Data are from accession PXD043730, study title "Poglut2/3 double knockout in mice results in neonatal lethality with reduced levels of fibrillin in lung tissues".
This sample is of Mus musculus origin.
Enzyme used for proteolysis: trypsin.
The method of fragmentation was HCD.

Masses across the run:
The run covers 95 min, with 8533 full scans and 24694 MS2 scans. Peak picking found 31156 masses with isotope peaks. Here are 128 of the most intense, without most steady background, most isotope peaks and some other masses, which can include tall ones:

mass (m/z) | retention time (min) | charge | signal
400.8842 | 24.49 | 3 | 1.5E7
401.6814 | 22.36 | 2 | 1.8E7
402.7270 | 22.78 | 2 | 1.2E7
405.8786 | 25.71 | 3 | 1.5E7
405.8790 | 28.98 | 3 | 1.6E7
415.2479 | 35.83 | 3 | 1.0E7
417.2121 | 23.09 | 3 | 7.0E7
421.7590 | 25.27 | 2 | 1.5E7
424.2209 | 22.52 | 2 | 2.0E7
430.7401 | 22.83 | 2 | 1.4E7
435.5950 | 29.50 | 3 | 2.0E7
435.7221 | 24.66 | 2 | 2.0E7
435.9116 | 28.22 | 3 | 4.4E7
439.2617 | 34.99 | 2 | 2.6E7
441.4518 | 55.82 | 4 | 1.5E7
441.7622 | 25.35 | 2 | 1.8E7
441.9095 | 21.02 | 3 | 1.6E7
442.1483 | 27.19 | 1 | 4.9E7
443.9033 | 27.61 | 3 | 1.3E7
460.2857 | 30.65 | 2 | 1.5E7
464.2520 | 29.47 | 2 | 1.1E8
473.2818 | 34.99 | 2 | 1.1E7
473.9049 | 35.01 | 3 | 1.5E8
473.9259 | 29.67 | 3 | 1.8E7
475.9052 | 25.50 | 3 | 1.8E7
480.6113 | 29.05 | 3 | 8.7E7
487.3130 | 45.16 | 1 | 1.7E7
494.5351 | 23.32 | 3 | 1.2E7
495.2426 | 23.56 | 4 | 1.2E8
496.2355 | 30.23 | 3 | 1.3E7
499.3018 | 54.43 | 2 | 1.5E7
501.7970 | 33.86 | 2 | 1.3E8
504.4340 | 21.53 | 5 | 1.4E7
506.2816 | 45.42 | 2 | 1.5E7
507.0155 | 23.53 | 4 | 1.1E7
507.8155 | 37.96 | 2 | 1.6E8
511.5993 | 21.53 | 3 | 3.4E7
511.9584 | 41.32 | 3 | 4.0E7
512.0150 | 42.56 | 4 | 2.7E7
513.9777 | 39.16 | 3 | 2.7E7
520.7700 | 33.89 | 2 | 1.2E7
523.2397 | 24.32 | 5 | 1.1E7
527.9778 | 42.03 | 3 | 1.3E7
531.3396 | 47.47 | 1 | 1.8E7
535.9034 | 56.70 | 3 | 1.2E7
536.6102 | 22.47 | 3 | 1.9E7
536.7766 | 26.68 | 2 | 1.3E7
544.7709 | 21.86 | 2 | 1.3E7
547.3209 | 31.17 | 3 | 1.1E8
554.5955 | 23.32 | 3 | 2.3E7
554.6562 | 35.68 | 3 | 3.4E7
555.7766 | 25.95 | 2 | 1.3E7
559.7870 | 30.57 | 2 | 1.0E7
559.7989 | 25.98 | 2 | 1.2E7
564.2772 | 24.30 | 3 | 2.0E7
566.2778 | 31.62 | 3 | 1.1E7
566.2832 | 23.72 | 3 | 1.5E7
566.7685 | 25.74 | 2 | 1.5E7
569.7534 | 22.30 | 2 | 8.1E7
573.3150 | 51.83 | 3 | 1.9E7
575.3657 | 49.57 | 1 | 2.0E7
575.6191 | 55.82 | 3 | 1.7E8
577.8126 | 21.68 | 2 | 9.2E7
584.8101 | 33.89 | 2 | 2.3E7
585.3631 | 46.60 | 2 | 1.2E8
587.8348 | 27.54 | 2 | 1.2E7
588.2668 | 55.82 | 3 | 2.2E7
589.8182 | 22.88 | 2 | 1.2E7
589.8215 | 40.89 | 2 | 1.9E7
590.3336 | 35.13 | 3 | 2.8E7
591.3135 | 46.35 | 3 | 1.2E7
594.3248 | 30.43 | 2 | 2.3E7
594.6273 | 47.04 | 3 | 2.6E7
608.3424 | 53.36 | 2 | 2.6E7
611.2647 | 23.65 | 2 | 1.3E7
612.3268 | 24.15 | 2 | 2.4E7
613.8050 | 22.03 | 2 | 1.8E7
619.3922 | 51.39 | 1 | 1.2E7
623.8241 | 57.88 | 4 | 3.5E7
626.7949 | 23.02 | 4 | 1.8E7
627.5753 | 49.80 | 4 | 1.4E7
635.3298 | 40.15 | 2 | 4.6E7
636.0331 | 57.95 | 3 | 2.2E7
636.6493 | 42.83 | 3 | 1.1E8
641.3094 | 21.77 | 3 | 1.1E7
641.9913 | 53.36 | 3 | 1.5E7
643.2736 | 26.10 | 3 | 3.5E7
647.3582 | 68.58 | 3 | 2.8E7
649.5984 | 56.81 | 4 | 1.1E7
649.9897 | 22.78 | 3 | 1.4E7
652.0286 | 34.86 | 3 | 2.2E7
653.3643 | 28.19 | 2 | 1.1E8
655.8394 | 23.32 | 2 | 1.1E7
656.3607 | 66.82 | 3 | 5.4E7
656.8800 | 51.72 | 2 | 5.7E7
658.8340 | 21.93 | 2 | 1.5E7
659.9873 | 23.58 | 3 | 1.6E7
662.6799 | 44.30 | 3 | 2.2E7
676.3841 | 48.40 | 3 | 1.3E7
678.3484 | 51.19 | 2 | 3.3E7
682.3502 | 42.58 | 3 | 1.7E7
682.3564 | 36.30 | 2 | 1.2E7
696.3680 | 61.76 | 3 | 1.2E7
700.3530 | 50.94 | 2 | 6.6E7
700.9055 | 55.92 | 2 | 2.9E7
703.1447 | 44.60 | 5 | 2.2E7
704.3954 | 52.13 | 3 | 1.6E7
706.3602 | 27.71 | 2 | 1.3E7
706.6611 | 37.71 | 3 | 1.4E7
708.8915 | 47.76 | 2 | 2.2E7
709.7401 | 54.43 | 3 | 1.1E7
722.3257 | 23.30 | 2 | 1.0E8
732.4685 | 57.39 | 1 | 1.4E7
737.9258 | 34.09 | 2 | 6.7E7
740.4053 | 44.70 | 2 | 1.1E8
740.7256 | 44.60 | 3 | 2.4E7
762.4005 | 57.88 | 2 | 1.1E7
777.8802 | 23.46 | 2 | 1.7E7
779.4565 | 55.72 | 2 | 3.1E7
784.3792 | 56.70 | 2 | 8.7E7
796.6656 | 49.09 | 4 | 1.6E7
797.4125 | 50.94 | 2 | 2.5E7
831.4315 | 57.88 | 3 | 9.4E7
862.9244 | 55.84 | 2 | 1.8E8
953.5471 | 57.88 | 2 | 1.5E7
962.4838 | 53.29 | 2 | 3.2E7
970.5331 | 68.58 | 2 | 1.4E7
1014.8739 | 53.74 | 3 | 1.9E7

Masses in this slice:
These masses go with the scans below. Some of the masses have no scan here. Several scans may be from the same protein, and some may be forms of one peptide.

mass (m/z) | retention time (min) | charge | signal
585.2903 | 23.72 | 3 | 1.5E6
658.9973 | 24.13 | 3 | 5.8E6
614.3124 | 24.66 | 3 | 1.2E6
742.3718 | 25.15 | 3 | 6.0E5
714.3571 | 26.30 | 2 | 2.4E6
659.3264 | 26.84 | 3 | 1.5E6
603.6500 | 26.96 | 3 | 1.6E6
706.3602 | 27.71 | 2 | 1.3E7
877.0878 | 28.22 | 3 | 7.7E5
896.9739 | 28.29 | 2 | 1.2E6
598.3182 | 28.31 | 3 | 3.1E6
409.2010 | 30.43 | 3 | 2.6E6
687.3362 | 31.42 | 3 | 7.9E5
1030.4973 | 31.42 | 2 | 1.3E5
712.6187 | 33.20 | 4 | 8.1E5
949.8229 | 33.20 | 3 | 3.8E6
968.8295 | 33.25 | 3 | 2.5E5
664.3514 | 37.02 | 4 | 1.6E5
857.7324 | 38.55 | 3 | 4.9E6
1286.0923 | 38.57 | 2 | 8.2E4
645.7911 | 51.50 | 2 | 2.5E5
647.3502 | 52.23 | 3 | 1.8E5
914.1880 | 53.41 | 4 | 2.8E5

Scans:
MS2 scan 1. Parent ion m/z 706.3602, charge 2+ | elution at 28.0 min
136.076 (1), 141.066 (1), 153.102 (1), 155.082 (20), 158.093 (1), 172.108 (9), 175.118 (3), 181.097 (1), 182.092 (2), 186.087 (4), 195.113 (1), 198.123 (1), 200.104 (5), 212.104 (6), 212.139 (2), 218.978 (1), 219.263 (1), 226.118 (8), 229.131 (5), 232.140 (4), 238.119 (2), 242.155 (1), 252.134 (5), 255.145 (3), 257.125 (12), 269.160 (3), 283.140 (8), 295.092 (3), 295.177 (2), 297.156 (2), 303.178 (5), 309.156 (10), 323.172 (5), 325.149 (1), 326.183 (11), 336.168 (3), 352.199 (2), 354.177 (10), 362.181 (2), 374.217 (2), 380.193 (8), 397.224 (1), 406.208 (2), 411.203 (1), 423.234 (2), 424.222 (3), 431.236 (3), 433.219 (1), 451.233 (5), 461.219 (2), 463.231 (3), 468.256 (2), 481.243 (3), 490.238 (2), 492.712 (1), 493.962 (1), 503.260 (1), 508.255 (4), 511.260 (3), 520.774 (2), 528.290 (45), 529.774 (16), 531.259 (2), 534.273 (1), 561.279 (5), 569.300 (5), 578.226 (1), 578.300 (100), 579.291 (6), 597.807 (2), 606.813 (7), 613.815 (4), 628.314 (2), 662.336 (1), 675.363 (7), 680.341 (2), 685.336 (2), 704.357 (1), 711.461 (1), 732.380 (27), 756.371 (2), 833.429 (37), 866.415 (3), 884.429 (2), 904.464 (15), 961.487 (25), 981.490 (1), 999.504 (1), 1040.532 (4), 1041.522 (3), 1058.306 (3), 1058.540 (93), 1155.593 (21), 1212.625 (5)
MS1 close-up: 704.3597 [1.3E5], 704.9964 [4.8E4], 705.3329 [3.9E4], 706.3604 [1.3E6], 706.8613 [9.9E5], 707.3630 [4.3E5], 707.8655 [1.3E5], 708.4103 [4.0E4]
Top candidate: GAAGPPGATGFPGAAGR
Match probability: 99%
Protein: Collagen alpha-1(I) chain (Col1a1, P11087)
Fragment matches: 155.08 (internal GP), 158.09 (y1-NH3), 172.11 (a3), 175.12 (y1), 182.09 (b3-H2O), 195.11 (internal PP), 200.10 (b3), 226.12 (internal AGP), 229.13 (a4), 232.14 (y2), 252.13 (internal GPP), 257.13 (b4), 297.16 (internal AAGP), 303.18 (y3), 309.16 (internal GPPG), 323.17 (internal AGPP), 326.18 (a5), 336.17 (b5-H2O), 354.18 (b5), 374.22 (y4), 423.23 (a6), 424.22 (internal PPGAT), 431.24 (y5), 433.22 (b6-H2O), 451.23 (b6), 481.24 (y11^2), 490.24 (b7-H2O), 508.26 (b7), 511.26 (y6-NH3), 520.77 (y12-H2O^2), 528.29 (y6), 529.77 (y12^2), 531.26 (internal PGATGF), 561.28 (b8-H2O), 569.30 (y13-H2O^2), 578.30 (y13^2), 579.29 (b8), 597.81 (y14-H2O^2), 606.81 (y14^2), 662.34 (b9-H2O), 675.36 (y7), 680.34 (b9), 732.38 (y8), 833.43 (y9), 866.42 (b11-H2O), 884.43 (b11), 904.46 (y10), 961.49 (y11), 981.49 (b12), 1040.53 (y12-H2O), 1041.52 (y12-NH3), 1058.54 (y12), 1155.59 (y13), 1212.63 (y14)

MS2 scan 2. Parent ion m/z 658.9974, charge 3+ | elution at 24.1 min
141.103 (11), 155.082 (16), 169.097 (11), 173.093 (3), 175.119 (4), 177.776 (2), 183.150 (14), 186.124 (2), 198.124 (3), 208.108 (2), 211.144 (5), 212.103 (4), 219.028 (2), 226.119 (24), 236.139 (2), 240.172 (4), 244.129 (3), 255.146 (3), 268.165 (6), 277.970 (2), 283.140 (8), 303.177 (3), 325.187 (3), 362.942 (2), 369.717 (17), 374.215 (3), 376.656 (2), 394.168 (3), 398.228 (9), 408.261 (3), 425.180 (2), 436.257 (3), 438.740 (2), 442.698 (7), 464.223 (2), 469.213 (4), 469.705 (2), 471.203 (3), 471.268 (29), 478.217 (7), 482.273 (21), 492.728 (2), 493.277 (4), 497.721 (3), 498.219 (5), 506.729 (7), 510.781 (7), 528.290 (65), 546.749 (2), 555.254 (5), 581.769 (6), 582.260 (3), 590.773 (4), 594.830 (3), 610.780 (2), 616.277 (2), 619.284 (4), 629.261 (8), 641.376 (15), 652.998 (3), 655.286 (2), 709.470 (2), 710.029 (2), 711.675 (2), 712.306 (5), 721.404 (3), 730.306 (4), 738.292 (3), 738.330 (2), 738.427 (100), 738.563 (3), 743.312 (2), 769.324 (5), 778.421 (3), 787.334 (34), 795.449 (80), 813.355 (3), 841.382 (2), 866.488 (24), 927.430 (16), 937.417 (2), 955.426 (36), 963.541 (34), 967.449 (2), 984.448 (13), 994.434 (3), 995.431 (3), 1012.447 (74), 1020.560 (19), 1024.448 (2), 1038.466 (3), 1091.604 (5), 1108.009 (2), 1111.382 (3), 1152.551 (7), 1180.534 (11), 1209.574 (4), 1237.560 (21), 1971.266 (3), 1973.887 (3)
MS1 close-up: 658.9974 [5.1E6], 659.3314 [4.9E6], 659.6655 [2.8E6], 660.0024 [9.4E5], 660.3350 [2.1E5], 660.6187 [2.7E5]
Top candidate: NGDRGETGPAGPAGPIGPAGAR
Match probability: 99%
Protein: Collagen alpha-1(I) chain (Col1a1, P11087)
Fragment matches: 141.10 (internal PA-CO), 155.08 (internal GP), 169.10 (internal PA), 175.12 (y1), 183.15 (internal PI-CO), 211.14 (internal PI), 226.12 (internal GPA), 236.14 (y5^2), 268.17 (internal GPI), 283.14 (internal GPAG), 303.18 (y3), 325.19 (internal GPIG), 369.72 (y8^2), 374.22 (y4), 394.17 (b8^2), 398.23 (y9^2), 436.26 (internal PAGPI), 442.70 (b9^2), 469.21 (b10-H2O^2), 469.71 (b10-NH3^2), 471.27 (y5), 478.22 (b10^2), 482.27 (y11^2), 493.28 (internal PAGPIG), 497.72 (b11-H2O^2), 498.22 (b11-NH3^2), 506.73 (b11^2), 510.78 (y12^2), 528.29 (y6), 555.25 (b12^2), 581.77 (b13-H2O^2), 582.26 (b13-NH3^2), 590.77 (b13^2), 594.83 (y14^2), 619.28 (b14^2), 629.26 (b6), 641.38 (y7), 653.00 (precursor-H2O^3), 712.31 (b7-H2O), 721.40 (y8-NH3), 730.31 (b7), 738.43 (y8), 769.32 (b8-H2O), 778.42 (y9-NH3), 787.33 (b8), 795.45 (y9), 866.49 (y10), 927.43 (a10), 937.42 (b10-H2O), 955.43 (b10), 963.54 (y11), 984.45 (a11), 994.43 (b11-H2O), 995.43 (b11-NH3), 1012.45 (b11), 1020.56 (y12), 1091.60 (y13), 1180.53 (b13), 1237.56 (b14)

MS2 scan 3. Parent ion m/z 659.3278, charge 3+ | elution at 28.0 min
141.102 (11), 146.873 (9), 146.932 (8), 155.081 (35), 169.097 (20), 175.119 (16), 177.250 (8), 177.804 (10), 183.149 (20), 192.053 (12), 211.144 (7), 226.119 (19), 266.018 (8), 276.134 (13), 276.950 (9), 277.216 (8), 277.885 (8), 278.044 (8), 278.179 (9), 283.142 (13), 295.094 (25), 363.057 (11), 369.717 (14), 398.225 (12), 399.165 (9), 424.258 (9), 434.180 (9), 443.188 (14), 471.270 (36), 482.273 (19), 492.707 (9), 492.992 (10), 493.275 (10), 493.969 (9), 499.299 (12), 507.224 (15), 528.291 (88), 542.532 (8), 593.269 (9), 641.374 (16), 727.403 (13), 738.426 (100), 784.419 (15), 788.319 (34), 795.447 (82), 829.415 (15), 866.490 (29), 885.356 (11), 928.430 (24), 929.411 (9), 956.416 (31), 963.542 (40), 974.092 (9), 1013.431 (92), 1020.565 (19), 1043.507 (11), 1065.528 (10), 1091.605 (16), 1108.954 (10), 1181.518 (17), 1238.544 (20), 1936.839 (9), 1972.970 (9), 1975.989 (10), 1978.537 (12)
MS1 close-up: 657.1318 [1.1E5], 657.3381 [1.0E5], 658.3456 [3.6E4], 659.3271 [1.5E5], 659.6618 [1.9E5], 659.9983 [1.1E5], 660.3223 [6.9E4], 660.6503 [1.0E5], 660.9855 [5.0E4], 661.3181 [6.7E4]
Compared with scan 2, this peptide measures about 0.99 Da heavier. Recurring here: scan 2's y8^2, y9, y9^2, y10, y11, y11^2, y12 and y13. Moved by the same mass, divided by the ion's charge: that scan's b8 to 788.32, b9^2 to 443.19, b10 to 956.42, b11 to 1013.43, b11^2 to 507.22.
Top candidate: N(+0.98)GDRGETGPAGPAGPIGPAGAR
Match probability: 80%
Protein: Collagen alpha-1(I) chain (Col1a1, P11087), if the peptide is right
Fragment matches: 141.10 (internal PA-CO), 155.08 (internal GP), 169.10 (internal PA), 175.12 (y1), 183.15 (internal PI-CO), 211.14 (internal PI), 226.12 (internal GPA), 283.14 (internal GPAG), 369.72 (y8^2), 398.23 (y9^2), 434.18 (b9-H2O^2), 443.19 (b9^2), 471.27 (y5), 482.27 (y11^2), 493.28 (internal PAGPIG), 507.22 (b11^2), 528.29 (y6), 641.37 (y7), 738.43 (y8), 788.32 (b8), 795.45 (y9), 866.49 (y10), 956.42 (b10), 963.54 (y11), 1013.43 (b11), 1020.57 (y12), 1091.61 (y13), 1181.52 (b13), 1238.54 (b14)

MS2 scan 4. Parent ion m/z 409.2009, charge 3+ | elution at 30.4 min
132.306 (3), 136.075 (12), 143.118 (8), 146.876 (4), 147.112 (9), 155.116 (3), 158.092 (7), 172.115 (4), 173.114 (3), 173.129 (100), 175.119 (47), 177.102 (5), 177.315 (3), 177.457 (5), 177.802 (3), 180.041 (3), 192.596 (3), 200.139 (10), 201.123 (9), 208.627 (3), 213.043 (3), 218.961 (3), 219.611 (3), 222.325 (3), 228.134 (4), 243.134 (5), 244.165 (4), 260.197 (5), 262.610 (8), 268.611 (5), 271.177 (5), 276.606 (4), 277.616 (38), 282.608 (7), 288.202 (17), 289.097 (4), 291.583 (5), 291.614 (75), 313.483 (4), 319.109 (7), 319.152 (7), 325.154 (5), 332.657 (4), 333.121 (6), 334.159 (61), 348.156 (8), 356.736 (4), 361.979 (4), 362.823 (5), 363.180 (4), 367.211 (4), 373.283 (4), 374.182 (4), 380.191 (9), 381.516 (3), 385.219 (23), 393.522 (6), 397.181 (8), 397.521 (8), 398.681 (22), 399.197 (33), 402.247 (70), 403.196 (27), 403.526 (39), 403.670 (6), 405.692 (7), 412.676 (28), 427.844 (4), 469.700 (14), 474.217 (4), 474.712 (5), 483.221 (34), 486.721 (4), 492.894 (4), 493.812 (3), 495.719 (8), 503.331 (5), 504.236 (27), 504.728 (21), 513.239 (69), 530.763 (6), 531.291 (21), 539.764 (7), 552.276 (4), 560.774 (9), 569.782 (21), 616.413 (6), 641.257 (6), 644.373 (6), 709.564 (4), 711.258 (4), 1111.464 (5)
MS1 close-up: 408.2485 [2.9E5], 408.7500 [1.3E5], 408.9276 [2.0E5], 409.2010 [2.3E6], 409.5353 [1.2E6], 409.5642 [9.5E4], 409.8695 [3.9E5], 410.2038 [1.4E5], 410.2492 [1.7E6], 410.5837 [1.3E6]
Top candidate: no confident match

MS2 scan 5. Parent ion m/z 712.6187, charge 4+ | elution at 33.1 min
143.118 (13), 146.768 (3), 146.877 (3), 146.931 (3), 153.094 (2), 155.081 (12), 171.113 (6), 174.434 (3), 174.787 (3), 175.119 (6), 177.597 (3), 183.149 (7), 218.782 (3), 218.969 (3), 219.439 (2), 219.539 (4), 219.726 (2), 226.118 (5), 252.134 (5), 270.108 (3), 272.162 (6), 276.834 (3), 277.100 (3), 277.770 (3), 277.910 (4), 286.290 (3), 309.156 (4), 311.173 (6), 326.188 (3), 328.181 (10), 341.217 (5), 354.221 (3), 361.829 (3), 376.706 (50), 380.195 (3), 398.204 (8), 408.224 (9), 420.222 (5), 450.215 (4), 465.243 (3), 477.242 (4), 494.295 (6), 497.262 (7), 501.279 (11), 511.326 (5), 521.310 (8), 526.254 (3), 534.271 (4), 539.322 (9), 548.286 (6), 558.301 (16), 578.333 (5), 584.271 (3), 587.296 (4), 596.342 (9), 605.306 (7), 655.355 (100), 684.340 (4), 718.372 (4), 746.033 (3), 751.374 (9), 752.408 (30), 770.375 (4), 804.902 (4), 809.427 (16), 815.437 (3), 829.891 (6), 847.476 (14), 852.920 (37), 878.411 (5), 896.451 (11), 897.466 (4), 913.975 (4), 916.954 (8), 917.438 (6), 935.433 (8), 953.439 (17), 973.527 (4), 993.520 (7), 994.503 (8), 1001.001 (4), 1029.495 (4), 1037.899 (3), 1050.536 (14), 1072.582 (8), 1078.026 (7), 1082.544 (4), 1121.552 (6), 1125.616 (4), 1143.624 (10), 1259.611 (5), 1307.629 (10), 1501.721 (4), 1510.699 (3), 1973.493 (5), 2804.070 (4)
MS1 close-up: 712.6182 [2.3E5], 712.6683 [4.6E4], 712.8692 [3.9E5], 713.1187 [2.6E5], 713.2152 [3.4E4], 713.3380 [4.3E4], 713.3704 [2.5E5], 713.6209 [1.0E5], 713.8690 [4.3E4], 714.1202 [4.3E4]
Top candidate: GLTGPIGPPGPAGAPGDKGEAGPSGPPGPTGAR
Match probability: 99%
Protein: Collagen alpha-1(I) chain (Col1a1, P11087)
Fragment matches: 143.12 (a2), 155.08 (internal GP), 171.11 (b2), 175.12 (y1), 226.12 (internal GPA), 252.13 (internal GPP), 270.11 (internal PGD), 272.16 (b3), 309.16 (internal GPPG), 311.17 (b4-H2O), 328.18 (y7^2), 376.71 (y8^2), 380.20 (internal PGPAG), 398.20 (internal PGDK), 408.22 (b5-H2O), 420.22 (internal PPGPA), 497.26 (y11^2), 501.28 (y5), 511.33 (a6), 521.31 (b6-H2O), 539.32 (b6), 558.30 (y6), 578.33 (b7-H2O), 584.27 (internal PGDKGE), 596.34 (b7), 655.36 (y7), 718.37 (y16^2), 751.37 (y26^3), 752.41 (y8), 770.38 (y27^3), 809.43 (y9), 847.48 (b10), 852.92 (y19^2), 896.45 (y10), 916.95 (y21^2), 993.52 (y11), 1001.00 (y23^2), 1029.50 (y24^2), 1050.54 (y12), 1072.58 (b13), 1078.03 (y25^2), 1125.62 (b14-H2O), 1143.62 (b14), 1307.63 (y15)

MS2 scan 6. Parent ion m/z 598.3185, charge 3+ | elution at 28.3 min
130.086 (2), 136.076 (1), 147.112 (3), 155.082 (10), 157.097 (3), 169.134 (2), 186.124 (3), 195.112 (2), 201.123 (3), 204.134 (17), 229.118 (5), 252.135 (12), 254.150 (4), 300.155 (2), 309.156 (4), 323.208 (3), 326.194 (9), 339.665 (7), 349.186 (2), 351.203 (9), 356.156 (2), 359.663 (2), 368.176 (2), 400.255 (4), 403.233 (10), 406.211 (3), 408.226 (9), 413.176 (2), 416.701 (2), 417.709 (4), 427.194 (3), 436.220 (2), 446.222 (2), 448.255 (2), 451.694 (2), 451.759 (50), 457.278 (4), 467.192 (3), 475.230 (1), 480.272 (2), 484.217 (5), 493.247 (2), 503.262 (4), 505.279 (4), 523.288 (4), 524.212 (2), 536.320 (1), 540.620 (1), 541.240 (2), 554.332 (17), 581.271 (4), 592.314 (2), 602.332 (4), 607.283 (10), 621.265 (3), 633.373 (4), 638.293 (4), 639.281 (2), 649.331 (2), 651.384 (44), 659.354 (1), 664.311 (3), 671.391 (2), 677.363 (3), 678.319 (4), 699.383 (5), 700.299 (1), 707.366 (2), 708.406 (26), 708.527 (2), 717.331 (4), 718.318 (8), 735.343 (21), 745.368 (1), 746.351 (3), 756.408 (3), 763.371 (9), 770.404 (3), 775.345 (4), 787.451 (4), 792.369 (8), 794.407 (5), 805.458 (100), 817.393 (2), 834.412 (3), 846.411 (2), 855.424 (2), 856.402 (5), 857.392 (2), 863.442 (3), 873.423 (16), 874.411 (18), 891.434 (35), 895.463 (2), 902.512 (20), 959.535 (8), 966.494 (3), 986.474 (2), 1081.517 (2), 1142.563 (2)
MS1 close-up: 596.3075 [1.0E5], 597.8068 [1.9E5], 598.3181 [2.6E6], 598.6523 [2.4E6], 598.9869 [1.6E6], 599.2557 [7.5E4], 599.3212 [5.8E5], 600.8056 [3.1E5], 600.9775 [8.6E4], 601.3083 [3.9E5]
Top candidate: VGPPGPSGNAGPPGPPGPVGK
Match probability: 99%
Protein: Collagen alpha-1(I) chain (Col1a1, P11087)
Fragment matches: 130.09 (y1-NH3), 147.11 (y1), 155.08 (internal GP), 157.10 (b2), 186.12 (y2-H2O), 195.11 (internal PP), 204.13 (y2), 252.14 (internal GPP), 254.15 (b3), 309.16 (internal GPPG), 323.21 (a4), 326.19 (y7^2), 349.19 (internal PPGP), 351.20 (b4), 356.16 (internal PSGN), 400.26 (y4), 403.23 (y9^2), 406.21 (internal PGPPG), 408.23 (b5), 427.19 (internal PSGNA), 436.22 (internal PPGPS), 448.26 (internal PPGPV), 451.76 (y10^2), 457.28 (y5), 480.27 (y11^2), 484.22 (internal PSGNAG), 503.26 (internal PPGPPG), 505.28 (b6), 554.33 (y6), 592.31 (b7), 649.33 (b8), 651.38 (y7), 708.41 (y8), 745.37 (b9-H2O), 746.35 (b9-NH3), 763.37 (b9), 770.40 (y18^2), 805.46 (y9), 817.39 (b10-NH3), 834.41 (b10), 863.44 (a11), 873.42 (b11-H2O), 874.41 (b11-NH3), 891.43 (b11), 902.51 (y10), 959.54 (y11), 1142.56 (b14)

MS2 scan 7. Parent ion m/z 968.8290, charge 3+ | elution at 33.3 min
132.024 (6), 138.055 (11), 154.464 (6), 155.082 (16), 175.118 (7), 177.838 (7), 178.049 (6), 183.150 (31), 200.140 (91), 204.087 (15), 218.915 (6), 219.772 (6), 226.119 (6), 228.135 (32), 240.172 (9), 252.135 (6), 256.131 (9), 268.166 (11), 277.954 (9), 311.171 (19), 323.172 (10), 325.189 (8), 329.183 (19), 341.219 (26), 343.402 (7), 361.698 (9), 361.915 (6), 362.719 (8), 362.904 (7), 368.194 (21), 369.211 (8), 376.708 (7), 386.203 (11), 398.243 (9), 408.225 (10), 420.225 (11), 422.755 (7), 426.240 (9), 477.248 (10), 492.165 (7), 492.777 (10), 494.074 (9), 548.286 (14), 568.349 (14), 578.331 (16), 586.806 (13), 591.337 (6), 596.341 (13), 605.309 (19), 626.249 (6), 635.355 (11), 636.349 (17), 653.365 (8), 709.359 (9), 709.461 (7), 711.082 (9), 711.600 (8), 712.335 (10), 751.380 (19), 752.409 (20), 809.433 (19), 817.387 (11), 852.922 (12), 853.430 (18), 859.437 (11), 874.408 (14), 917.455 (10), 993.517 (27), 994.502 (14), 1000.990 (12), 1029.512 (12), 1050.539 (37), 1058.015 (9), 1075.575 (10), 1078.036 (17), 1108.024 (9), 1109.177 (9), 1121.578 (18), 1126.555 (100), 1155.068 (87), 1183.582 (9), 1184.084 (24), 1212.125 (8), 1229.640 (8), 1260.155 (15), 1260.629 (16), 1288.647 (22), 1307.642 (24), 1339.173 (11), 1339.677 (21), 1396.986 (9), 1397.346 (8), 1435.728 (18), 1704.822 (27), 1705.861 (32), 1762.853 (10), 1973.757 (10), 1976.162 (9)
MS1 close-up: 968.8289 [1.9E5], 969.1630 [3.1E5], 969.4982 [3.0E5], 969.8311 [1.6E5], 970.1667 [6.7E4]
Relative to scan 5, the neutral mass is about 57.02 Da heavier. The peaks in common include that scan's y9, y11, y12, y15, y19^2, y23^2, y24^2 and y25^2. Moved by the same mass: scan 5's b2 to 228.14, b3 to 329.18, b6 to 596.34, b7 to 653.37.
Top candidate: (+57.02)-GLTGPIGPPGPAGAPGDKGEAGPSGPPGPTGAR
Match probability: 55%
Protein: Collagen alpha-1(I) chain (Col1a1, P11087), if the peptide is right
Fragment matches: 155.08 (internal GP), 175.12 (y1), 200.14 (a2), 226.12 (internal GPA), 228.14 (b2), 252.14 (internal GPP), 256.13 (internal TGP), 268.17 (internal GPI), 311.17 (b3-H2O), 323.17 (internal PGPA), 325.19 (internal GPIG), 329.18 (b3), 368.19 (b4-H2O), 376.71 (y8^2), 386.20 (b4), 420.23 (internal PPGPA), 477.25 (internal PPGPAG), 568.35 (a6), 578.33 (b6-H2O), 596.34 (b6), 635.36 (b7-H2O), 653.37 (b7), 709.36 (y16-H2O^2), 752.41 (y8), 809.43 (y9), 852.92 (y19^2), 853.43 (y19^2 13C), 859.44 (y30^3), 993.52 (y11), 1000.99 (y23^2), 1029.51 (y24^2), 1050.54 (y12), 1078.04 (y25^2), 1121.58 (y13), 1126.56 (y26^2), 1155.07 (y27^2), 1260.16 (y29^2), 1288.65 (y30^2), 1307.64 (y15), 1339.17 (y31^2), 1339.68 (y31^2 13C), 1435.73 (y16), 1704.82 (y19)

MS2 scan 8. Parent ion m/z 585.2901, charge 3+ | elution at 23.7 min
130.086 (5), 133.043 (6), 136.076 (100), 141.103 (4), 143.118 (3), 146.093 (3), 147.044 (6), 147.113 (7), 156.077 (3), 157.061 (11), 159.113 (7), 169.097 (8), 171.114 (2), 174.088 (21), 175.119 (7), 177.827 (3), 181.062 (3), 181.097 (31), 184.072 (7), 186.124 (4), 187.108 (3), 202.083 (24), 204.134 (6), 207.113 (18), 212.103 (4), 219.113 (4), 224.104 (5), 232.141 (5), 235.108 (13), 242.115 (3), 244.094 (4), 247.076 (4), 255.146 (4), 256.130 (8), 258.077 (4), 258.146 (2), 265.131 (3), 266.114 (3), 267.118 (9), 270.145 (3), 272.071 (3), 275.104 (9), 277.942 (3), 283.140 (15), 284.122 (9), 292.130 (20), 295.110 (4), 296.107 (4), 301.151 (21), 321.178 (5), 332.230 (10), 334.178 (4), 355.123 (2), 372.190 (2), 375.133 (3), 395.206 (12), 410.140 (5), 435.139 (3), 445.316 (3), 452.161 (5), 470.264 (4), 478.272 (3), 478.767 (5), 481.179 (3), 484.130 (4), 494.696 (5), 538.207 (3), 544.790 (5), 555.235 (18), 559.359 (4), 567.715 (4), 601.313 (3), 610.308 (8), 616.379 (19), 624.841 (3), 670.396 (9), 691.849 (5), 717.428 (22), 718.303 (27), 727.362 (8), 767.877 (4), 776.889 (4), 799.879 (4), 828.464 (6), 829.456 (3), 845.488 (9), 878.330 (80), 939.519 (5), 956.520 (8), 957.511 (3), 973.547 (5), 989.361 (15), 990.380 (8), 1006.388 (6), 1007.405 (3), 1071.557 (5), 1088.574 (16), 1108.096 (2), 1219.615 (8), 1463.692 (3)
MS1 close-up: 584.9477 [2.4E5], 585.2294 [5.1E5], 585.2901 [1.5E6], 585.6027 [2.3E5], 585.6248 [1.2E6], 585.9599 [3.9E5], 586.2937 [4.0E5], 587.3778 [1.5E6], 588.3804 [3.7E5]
Top candidate: NSVAYMDQQTGNLKK(+57.02)
Match probability: 45%
Next best: NSVAYMDQQTGNLK(+57.02)K (30%)
Localization is not certain.
Protein: Collagen alpha-1(I) chain (Col1a1, P11087), if the peptide is right
Fragment matches, taking the likeliest candidate: 136.08 (Y immonium), 143.12 (internal VA-CO), 171.11 (internal VA), 174.09 (a2), 184.07 (b2-H2O), 186.12 (y1-H2O), 187.11 (y1-NH3), 202.08 (b2), 204.13 (y1), 207.11 (internal AY-CO), 235.11 (internal AY), 244.09 (internal DQ), 247.08 (internal MD), 258.15 (internal SVA), 267.12 (internal YM-CO), 283.14 (b3-H2O), 284.12 (b3-NH3), 295.11 (internal YM), 301.15 (b3), 332.23 (y2), 334.18 (internal VAY), 372.19 (b4), 375.13 (internal MDQ), 410.14 (internal YMD), 445.32 (y3), 478.27 (y8-H2O^2), 478.77 (y8-NH3^2), 481.18 (internal AYMD), 544.79 (y9^2), 559.36 (y4), 601.31 (y10-H2O^2), 610.31 (y10^2), 616.38 (y5), 691.85 (y11^2), 717.43 (y6), 727.36 (y12^2), 776.89 (y13^2), 828.46 (y7-NH3), 845.49 (y7), 956.52 (y8-NH3), 973.55 (y8), 1071.56 (y9-NH3), 1088.57 (y9), 1219.62 (y10)

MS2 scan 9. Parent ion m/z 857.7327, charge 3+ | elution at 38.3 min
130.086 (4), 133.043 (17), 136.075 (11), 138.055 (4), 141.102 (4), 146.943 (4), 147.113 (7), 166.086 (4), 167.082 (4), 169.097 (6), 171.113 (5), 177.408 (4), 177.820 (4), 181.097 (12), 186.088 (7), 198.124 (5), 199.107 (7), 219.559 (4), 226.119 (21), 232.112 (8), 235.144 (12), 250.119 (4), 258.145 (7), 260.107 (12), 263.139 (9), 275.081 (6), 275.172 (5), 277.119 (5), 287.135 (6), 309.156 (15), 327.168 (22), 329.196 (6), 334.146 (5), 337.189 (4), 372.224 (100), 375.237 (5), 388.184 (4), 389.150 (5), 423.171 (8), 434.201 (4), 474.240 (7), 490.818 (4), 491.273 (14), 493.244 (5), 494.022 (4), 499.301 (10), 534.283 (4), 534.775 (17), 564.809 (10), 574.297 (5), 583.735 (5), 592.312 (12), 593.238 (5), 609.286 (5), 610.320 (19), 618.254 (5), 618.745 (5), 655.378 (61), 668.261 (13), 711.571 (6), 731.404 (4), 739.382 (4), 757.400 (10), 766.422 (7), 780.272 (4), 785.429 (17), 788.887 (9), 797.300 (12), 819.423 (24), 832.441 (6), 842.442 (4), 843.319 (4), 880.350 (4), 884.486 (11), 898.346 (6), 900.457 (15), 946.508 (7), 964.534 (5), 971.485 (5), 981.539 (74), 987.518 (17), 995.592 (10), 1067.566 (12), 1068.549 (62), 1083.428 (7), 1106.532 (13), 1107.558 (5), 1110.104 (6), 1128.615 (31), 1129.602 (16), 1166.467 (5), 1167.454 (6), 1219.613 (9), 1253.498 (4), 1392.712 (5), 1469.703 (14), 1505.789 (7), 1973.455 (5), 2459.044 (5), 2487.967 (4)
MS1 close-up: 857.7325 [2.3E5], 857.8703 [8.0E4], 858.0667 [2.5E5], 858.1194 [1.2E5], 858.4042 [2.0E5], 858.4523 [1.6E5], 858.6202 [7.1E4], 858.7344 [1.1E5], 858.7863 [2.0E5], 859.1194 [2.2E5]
Top candidate: VYC(+57.02)NMETGQTC(+57.02)VFPTQPSVPQK
Match probability: 99%
Protein: Collagen alpha-1(I) chain (Col1a1, P11087)
Fragment matches: 130.09 (y1-NH3), 133.04 (C(cam) immonium), 136.08 (Y immonium), 147.11 (y1), 235.14 (a2), 258.15 (y2-NH3), 263.14 (b2), 275.17 (y2), 287.14 (internal TGQ), 309.16 (internal PTQ-H2O), 327.17 (internal PTQ), 372.22 (y3), 388.18 (internal TGQT), 423.17 (b3), 491.27 (y9^2), 564.81 (y10^2), 610.32 (internal PTQPSV), 655.38 (y6), 668.26 (b5), 780.27 (b6-NH3), 797.30 (b6), 884.49 (y8), 898.35 (b7), 981.54 (y9), 1083.43 (b9), 1128.62 (y10), 1166.47 (b10-H2O), 1167.45 (b10-NH3)
Apparently also in the isolation window: TKTETITGFQVDAIPANGQTPVQR (3+, m/z 858.12): 499.30 (y4), 785.43 (y7), 832.44 (b8), 1067.57 (y10), 1392.71 (b13), 1505.79 (b14)

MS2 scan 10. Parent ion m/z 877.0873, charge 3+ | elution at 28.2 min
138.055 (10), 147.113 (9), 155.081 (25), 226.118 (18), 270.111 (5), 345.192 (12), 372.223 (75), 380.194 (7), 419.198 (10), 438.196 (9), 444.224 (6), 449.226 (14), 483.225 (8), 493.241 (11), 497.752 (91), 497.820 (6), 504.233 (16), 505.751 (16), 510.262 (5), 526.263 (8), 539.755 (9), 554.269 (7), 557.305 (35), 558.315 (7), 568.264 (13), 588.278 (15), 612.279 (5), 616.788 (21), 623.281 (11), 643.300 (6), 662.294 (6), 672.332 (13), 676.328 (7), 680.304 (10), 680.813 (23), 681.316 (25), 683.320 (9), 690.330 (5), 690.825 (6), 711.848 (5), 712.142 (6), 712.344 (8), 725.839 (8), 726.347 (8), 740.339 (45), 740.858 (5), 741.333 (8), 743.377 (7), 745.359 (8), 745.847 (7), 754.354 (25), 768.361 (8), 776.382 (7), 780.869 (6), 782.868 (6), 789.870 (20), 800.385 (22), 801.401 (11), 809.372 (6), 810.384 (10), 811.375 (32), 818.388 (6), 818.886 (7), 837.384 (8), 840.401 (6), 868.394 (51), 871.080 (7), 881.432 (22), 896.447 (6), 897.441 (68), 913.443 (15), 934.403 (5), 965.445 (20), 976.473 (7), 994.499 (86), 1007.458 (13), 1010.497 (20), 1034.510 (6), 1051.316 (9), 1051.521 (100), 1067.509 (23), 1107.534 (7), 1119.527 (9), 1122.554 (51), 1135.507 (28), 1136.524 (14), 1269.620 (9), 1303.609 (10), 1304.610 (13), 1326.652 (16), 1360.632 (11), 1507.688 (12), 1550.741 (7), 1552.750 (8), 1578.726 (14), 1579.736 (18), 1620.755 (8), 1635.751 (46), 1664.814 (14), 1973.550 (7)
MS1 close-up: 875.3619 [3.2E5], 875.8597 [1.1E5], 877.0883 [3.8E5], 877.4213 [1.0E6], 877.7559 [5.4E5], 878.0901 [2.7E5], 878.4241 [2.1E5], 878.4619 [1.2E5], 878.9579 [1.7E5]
Top candidate: GAPGDRGEAGPP(+15.99)GPAGFAGPPGADGQPGAK
Match probability: 90%
Protein: Collagen alpha-1(I) chain (Col1a1, P11087)
Fragment matches: 147.11 (y1), 155.08 (internal PG), 226.12 (b3), 270.11 (internal PGD), 372.22 (y4), 438.20 (internal PPGAD), 444.22 (internal PAGFA), 449.23 (y10^2), 483.23 (b11^2), 493.24 (internal PP(+15.99)GPAG), 497.75 (y11^2), 526.26 (y12^2), 539.76 (b12^2), 554.27 (b6), 557.31 (y6), 568.26 (b13^2), 612.28 (internal PGDRGE), 616.79 (b14^2), 643.30 (b15-H2O^2), 672.33 (y7), 680.81 (b16^2), 681.32 (b16^2 13C), 690.33 (y16-H2O^2), 690.83 (y16-NH3^2), 726.35 (y8-NH3), 740.34 (b8), 743.38 (y8), 745.36 (b17-H2O^2), 745.85 (b17-NH3^2), 754.35 (b17^2), 776.38 (y18^2), 780.87 (b18-H2O^2), 789.87 (b18^2), 800.39 (y9), 809.37 (b19-H2O^2), 811.38 (b9), 818.39 (b19^2), 818.89 (b19^2 13C), 840.40 (a10), 868.39 (b10), 871.08 (precursor-H2O^3), 881.43 (y20^2), 897.44 (y10), 965.45 (b11), 976.47 (y11-H2O), 994.50 (y11), 1034.51 (y12-NH3), 1051.52 (y12), 1107.53 (y25-H2O^2), 1122.55 (y13), 1135.51 (b13), 1269.62 (y14), 1303.61 (b15), 1304.61 (b15 13C), 1326.65 (y15), 1360.63 (b16), 1507.69 (b17), 1550.74 (a18), 1578.73 (b18), 1579.74 (b18 13C), 1635.75 (b19), 1664.81 (y19)

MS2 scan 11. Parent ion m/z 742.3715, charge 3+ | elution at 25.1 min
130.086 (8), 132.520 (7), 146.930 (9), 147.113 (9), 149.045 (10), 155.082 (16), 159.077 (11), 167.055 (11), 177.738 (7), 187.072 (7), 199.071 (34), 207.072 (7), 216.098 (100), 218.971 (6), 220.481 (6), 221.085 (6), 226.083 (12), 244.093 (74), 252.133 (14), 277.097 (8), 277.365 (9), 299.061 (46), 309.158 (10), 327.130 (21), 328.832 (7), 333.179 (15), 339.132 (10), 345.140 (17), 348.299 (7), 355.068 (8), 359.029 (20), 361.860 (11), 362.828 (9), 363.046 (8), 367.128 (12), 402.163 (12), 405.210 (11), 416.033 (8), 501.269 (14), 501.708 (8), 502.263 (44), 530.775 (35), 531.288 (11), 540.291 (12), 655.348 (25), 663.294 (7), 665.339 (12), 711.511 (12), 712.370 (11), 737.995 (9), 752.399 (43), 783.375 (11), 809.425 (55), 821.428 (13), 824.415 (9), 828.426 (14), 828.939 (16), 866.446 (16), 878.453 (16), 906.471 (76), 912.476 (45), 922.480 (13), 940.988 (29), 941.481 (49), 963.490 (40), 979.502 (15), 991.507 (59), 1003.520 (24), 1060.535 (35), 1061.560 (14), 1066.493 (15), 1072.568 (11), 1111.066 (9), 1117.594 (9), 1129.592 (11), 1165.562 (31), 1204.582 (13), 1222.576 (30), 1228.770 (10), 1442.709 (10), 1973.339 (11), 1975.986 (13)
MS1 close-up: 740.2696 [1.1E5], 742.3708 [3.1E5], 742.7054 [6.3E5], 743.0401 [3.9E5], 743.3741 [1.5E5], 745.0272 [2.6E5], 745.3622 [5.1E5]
Top candidate: (+57.02)-GETGPAGRPGEVGPPGPPGPAGEK
Match probability: 45%
Next best: GE(+57.02)TGPAGRPGEVGPPGPPGPAGEK (20%)
Localization is not certain.
Protein: Collagen alpha-1(I) chain (Col1a1, P11087), if the peptide is right
Fragment matches, taking the likeliest candidate: 130.09 (y1-NH3), 147.11 (y1), 155.08 (internal GP), 159.08 (internal TG), 187.07 (internal GE), 216.10 (a2), 226.08 (b2-H2O), 244.09 (b2), 252.13 (internal GPP), 309.16 (internal GPPG), 327.13 (b3-H2O), 333.18 (y3), 345.14 (b3), 402.16 (b4), 405.21 (y9^2), 501.27 (y5), 502.26 (y11^2), 530.78 (y12^2), 655.35 (y7), 752.40 (y8), 783.38 (b8), 809.43 (y9), 828.43 (y18^2), 906.47 (y10), 912.48 (y20^2), 940.99 (y21^2), 991.51 (y22^2), 1003.52 (y11), 1060.54 (y12), 1066.49 (b11), 1165.56 (b12), 1204.58 (b13-H2O), 1222.58 (b13), 1442.71 (y16)

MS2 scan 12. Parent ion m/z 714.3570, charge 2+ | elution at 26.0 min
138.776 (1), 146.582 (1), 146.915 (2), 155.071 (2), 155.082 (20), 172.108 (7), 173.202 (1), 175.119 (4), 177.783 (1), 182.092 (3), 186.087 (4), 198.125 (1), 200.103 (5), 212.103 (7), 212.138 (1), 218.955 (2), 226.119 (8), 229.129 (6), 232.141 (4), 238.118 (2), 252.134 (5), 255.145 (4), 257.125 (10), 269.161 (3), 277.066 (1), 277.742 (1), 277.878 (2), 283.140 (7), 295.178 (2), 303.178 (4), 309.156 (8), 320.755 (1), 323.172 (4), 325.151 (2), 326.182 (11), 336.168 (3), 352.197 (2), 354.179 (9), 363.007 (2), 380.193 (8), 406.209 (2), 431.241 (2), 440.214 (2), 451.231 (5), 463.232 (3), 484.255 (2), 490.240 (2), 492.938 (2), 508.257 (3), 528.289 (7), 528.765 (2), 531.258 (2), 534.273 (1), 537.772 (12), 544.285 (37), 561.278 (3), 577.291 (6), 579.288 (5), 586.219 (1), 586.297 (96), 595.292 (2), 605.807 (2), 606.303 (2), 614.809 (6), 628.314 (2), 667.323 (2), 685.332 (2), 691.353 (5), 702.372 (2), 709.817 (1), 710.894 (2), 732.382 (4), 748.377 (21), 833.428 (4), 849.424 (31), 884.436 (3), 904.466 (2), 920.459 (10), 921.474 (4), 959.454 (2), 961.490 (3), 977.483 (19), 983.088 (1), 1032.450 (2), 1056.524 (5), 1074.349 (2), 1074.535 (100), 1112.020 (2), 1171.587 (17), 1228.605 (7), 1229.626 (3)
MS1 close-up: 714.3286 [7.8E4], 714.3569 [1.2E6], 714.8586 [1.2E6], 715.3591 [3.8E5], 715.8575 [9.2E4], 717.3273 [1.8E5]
Relative to scan 1, the neutral mass is about 15.99 Da heavier. The peaks in common include scan 1's b6, b7, b8, b11, y1, y2, y3 and y5. Shifted by that mass: that scan's y6 to 544.29, y7 to 691.35, y8 to 748.38, y9 to 849.42, y10 to 920.46.
Top candidate: GAAGPPGATGFP(+15.99)GAAGR
Match probability: 90%
Protein: Collagen alpha-1(I) chain (Col1a1, P11087)
Fragment matches: 155.08 (internal GP), 172.11 (a3), 175.12 (y1), 182.09 (b3-H2O), 200.10 (b3), 226.12 (internal AGP), 229.13 (a4), 232.14 (y2), 252.13 (internal GPP), 257.13 (b4), 303.18 (y3), 309.16 (internal GPPG), 323.17 (internal AGPP), 326.18 (a5), 336.17 (b5-H2O), 354.18 (b5), 431.24 (y5), 451.23 (b6), 490.24 (b7-H2O), 508.26 (b7), 528.77 (y12-H2O^2), 531.26 (internal PGATGF), 537.77 (y12^2), 544.29 (y6), 561.28 (b8-H2O), 577.29 (y13-H2O^2), 579.29 (b8), 586.30 (y13^2), 605.81 (y14-H2O^2), 606.30 (y14-H2O^2 13C), 614.81 (y14^2), 691.35 (y7), 748.38 (y8), 849.42 (y9), 884.44 (b11), 920.46 (y10), 977.48 (y11), 1056.52 (y12-H2O), 1074.54 (y12), 1171.59 (y13), 1228.61 (y14)

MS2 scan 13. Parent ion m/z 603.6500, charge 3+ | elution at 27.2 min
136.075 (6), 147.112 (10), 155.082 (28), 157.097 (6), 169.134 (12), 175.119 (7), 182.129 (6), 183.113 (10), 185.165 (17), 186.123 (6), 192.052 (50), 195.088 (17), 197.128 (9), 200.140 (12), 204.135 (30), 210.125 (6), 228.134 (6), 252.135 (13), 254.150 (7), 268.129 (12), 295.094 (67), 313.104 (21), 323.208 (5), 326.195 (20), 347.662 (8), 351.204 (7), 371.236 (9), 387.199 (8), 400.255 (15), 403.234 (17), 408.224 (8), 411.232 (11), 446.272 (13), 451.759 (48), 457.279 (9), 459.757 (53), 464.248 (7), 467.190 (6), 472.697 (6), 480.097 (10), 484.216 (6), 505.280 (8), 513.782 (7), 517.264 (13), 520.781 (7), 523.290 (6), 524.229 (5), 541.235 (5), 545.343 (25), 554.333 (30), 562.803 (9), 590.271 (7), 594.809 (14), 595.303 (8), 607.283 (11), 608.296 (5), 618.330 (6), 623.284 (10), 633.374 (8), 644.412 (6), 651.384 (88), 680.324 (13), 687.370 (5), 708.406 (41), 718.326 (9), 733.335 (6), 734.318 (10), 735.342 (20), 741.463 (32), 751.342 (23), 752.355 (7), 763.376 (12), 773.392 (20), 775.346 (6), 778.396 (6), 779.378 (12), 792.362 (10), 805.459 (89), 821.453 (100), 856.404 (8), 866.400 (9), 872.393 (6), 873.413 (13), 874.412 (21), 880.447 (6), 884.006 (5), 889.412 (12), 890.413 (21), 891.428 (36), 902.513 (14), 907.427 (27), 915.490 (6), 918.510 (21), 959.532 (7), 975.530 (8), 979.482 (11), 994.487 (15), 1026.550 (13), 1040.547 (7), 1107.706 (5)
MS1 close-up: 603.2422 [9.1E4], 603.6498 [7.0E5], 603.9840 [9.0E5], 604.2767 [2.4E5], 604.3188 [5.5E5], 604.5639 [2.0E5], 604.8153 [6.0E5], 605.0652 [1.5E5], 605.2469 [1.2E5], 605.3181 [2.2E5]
Top candidate: no reliable match

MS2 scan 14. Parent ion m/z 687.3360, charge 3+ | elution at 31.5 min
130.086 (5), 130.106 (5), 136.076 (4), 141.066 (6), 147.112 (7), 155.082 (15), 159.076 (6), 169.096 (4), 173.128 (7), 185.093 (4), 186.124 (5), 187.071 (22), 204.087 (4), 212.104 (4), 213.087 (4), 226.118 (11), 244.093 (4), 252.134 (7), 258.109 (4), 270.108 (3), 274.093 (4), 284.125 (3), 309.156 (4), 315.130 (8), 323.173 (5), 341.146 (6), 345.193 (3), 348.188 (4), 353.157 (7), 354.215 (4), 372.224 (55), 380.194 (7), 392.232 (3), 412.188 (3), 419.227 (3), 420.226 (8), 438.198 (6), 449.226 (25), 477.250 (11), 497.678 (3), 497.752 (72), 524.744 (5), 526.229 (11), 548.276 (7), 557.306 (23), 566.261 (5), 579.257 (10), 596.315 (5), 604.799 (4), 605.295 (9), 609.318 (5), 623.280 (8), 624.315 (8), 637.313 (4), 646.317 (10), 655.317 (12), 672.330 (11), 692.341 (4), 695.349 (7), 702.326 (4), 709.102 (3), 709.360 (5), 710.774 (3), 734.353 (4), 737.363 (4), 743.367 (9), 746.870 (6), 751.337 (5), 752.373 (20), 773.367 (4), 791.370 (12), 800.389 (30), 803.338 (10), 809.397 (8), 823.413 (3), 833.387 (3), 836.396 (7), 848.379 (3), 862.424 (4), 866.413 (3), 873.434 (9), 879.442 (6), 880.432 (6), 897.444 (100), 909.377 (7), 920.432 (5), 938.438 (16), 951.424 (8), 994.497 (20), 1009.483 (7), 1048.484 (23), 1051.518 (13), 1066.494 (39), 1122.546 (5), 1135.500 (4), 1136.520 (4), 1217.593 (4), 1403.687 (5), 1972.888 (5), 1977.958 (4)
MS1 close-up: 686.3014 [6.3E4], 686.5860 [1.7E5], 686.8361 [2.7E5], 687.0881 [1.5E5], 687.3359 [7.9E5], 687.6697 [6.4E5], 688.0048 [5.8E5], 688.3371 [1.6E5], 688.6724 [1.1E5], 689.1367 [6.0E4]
Compared with scan 10, the neutral mass is about 569.25 Da lighter. Recurring here: that scan's y8, y9, y10, y10^2, y11, y11^2, y12 and y13. Shifted by that mass: that scan's b13 to 566.26 (b7 here), b15 to 734.35 (b9 here), b16 to 791.37 (b10 here), b17 to 938.44 (b11 here), b18 to 1009.48 (b12 here).
Top candidate: GEAGPPGPAGFAGPPGADGQPGAK
Match probability: 99%
Protein: Collagen alpha-1(I) chain (Col1a1, P11087)
Fragment matches: 130.09 (y1-NH3), 147.11 (y1), 155.08 (internal GP), 159.08 (a2), 169.10 (internal PA), 187.07 (b2), 226.12 (internal QP), 244.09 (internal GAD), 252.13 (internal GPP), 258.11 (b3), 309.16 (internal GPPG), 315.13 (b4), 323.17 (internal AGPP), 341.15 (internal PGAD), 354.22 (y4-H2O), 372.22 (y4), 380.19 (internal PGPAG), 412.19 (b5), 420.23 (internal PPGPA), 438.20 (internal PPGAD), 449.23 (y10^2), 477.25 (internal PPGPAG), 497.75 (y11^2), 526.23 (internal PGADGQ), 557.31 (y6), 566.26 (b7), 672.33 (y7), 734.35 (b9), 743.37 (y8), 773.37 (b10-H2O), 791.37 (b10), 800.39 (y9), 873.43 (y20^2), 879.44 (y10-H2O), 897.44 (y10), 920.43 (b11-H2O), 938.44 (b11), 994.50 (y11), 1009.48 (b12), 1048.48 (b13-H2O), 1051.52 (y12), 1066.49 (b13), 1122.55 (y13)

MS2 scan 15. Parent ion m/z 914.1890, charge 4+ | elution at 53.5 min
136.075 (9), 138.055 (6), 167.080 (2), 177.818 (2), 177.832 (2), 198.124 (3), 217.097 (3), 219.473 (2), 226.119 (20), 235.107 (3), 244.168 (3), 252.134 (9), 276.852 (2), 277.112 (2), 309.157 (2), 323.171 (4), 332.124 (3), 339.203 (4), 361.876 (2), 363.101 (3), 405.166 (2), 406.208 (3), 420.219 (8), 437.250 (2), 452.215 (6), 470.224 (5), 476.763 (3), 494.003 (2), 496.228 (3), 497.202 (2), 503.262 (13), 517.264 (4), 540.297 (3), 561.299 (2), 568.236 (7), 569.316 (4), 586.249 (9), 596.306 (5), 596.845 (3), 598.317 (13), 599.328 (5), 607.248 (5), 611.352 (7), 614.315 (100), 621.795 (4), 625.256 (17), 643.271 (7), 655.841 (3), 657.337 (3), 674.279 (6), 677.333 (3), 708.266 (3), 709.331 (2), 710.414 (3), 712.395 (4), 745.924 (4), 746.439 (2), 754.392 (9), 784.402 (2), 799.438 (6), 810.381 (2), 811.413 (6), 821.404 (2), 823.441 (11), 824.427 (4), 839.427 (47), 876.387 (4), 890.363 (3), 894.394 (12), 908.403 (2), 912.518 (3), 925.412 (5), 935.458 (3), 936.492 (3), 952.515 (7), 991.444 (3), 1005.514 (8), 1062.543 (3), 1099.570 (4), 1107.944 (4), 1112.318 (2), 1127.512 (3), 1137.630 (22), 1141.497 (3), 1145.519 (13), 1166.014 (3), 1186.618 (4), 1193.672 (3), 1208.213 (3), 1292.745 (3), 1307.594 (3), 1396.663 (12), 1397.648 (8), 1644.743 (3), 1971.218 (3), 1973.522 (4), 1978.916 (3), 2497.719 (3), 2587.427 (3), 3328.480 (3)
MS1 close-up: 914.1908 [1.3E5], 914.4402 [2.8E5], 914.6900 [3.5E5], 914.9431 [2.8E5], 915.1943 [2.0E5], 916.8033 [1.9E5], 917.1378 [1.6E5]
Top candidate: TGDSGPAGPPGPPGPPGPPGPPSGGYDFSFLPQPP(+15.99)QEK
Match probability: 40%
Protein: Collagen alpha-1(I) chain (Col1a1, P11087), if the peptide is right
Fragment matches: 136.08 (Y immonium), 198.12 (internal PQ-CO), 217.10 (internal FS-H2O), 226.12 (internal PQ), 235.11 (internal FS), 252.13 (internal GPP), 309.16 (internal GPPG), 323.17 (internal PQP), 339.20 (internal LPQ), 406.21 (internal PGPPG), 420.22 (y7^2), 476.76 (y8^2), 497.20 (b6-H2O), 503.26 (internal PPGPPG), 517.26 (y4), 568.24 (b7-H2O), 586.25 (b7), 596.31 (y5-H2O), 614.32 (y5), 625.26 (b8-H2O), 643.27 (b8), 821.40 (y7-H2O), 839.43 (y7), 876.39 (b11-H2O), 894.39 (b11), 952.52 (y8), 991.44 (b12), 1099.57 (y9), 1127.51 (b14-H2O), 1145.52 (b14), 1186.62 (y10), 1396.66 (b17)

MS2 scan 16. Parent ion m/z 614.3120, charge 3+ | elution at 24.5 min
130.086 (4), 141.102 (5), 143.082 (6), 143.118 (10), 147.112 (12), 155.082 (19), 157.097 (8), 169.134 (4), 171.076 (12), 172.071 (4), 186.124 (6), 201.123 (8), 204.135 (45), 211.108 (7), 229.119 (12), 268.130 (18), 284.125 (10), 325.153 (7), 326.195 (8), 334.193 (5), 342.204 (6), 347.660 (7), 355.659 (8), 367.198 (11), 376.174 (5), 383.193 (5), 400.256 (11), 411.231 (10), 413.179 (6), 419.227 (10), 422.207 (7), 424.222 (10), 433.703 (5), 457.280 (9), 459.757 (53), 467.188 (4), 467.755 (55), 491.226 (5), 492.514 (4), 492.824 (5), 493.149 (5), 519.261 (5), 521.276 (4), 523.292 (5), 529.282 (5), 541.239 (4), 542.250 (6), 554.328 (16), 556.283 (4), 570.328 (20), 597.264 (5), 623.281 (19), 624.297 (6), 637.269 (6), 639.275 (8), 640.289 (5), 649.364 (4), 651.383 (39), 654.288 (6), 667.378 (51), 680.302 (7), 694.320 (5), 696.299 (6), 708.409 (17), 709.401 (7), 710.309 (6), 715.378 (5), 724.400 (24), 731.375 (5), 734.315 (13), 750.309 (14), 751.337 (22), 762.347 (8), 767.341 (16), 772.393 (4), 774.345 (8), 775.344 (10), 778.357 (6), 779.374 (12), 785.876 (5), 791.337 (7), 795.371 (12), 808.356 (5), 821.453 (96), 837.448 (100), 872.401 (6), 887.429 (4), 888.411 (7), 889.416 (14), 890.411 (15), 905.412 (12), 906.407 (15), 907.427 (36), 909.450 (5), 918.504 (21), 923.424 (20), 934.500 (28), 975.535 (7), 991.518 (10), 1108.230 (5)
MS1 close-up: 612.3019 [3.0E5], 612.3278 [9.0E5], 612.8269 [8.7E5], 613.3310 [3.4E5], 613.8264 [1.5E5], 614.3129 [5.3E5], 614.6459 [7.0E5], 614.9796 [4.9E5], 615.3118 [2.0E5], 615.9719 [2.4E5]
Against scan 6, this peptide measures about 47.98 Da heavier. Recurring here: that scan's b2, y1, y2, y4 and y5.
Top candidate: VGPP(+15.99)GPSGNAGPP(+15.99)GPP(+15.99)GPVGK
Match probability: 55%
Protein: Collagen alpha-1(I) chain (Col1a1, P11087), if the peptide is right
Fragment matches: 130.09 (y1-NH3), 147.11 (y1), 157.10 (b2), 186.12 (y2-H2O), 204.14 (y2), 268.13 (internal GPP(+15.99)), 325.15 (internal GPP(+15.99)G), 334.19 (y7^2), 367.20 (b4), 400.26 (y4), 419.23 (y9^2), 424.22 (b5), 457.28 (y5), 467.76 (y10^2), 521.28 (b6), 570.33 (y6), 667.38 (y7), 724.40 (y8), 762.35 (b9-NH3), 779.37 (b9), 785.88 (y18-NH3^2), 837.45 (y9), 889.42 (b11-H2O), 890.41 (b11-NH3), 907.43 (b11), 934.50 (y10), 991.52 (y11)

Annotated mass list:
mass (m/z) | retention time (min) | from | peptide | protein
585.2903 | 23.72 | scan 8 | NSVAYMDQQTGNLKK(+57.02) (only a guess) | Col1a1, if the peptide is right
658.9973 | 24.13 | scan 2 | NGDRGETGPAGPAGPIGPAGAR | Col1a1
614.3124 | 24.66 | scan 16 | VGPP(+15.99)GPSGNAGPP(+15.99)GPP(+15.99)GPVGK (uncertain) | Col1a1, if the peptide is right
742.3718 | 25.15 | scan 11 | (+57.02)-GETGPAGRPGEVGPPGPPGPAGEK (only a guess) | Col1a1, if the peptide is right
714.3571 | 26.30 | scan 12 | GAAGPPGATGFP(+15.99)GAAGR | Col1a1
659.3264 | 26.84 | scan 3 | N(+0.98)GDRGETGPAGPAGPIGPAGAR (uncertain) | Col1a1, if the peptide is right
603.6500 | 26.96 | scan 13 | no label | -
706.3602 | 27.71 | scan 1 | GAAGPPGATGFPGAAGR | Col1a1
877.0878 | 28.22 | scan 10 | GAPGDRGEAGPP(+15.99)GPAGFAGPPGADGQPGAK | Col1a1
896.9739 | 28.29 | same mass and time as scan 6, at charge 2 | VGPPGPSGNAGPPGPPGPVGK | Col1a1
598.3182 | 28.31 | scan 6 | VGPPGPSGNAGPPGPPGPVGK | Col1a1
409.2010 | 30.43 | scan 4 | no label | -
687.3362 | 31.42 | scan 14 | GEAGPPGPAGFAGPPGADGQPGAK | Col1a1
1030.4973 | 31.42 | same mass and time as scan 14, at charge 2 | GEAGPPGPAGFAGPPGADGQPGAK | Col1a1
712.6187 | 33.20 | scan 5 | GLTGPIGPPGPAGAPGDKGEAGPSGPPGPTGAR | Col1a1
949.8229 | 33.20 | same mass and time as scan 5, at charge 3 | GLTGPIGPPGPAGAPGDKGEAGPSGPPGPTGAR | Col1a1
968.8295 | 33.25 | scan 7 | (+57.02)-GLTGPIGPPGPAGAPGDKGEAGPSGPPGPTGAR (uncertain) | Col1a1, if the peptide is right
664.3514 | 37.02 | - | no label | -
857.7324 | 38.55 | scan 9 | VYC(+57.02)NMETGQTC(+57.02)VFPTQPSVPQK | Col1a1
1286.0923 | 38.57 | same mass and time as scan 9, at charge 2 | VYC(+57.02)NMETGQTC(+57.02)VFPTQPSVPQK | Col1a1
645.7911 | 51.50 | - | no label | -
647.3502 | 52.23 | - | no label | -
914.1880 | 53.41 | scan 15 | TGDSGPAGPPGPPGPPGPPGPPSGGYDFSFLPQPP(+15.99)QEK (only a guess) | Col1a1, if the peptide is right

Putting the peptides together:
- Scans 1, 2, 5, 6, 9, 10, 12 and 14: 7 peptides of Collagen alpha-1(I) chain (Col1a1, P11087). These scans cover residues 753-815, 855-892, 1052-1073 and 1278-1299 of its 1453 residues. Scans 3, 7, 8, 11, 15 and 16 may belong here too.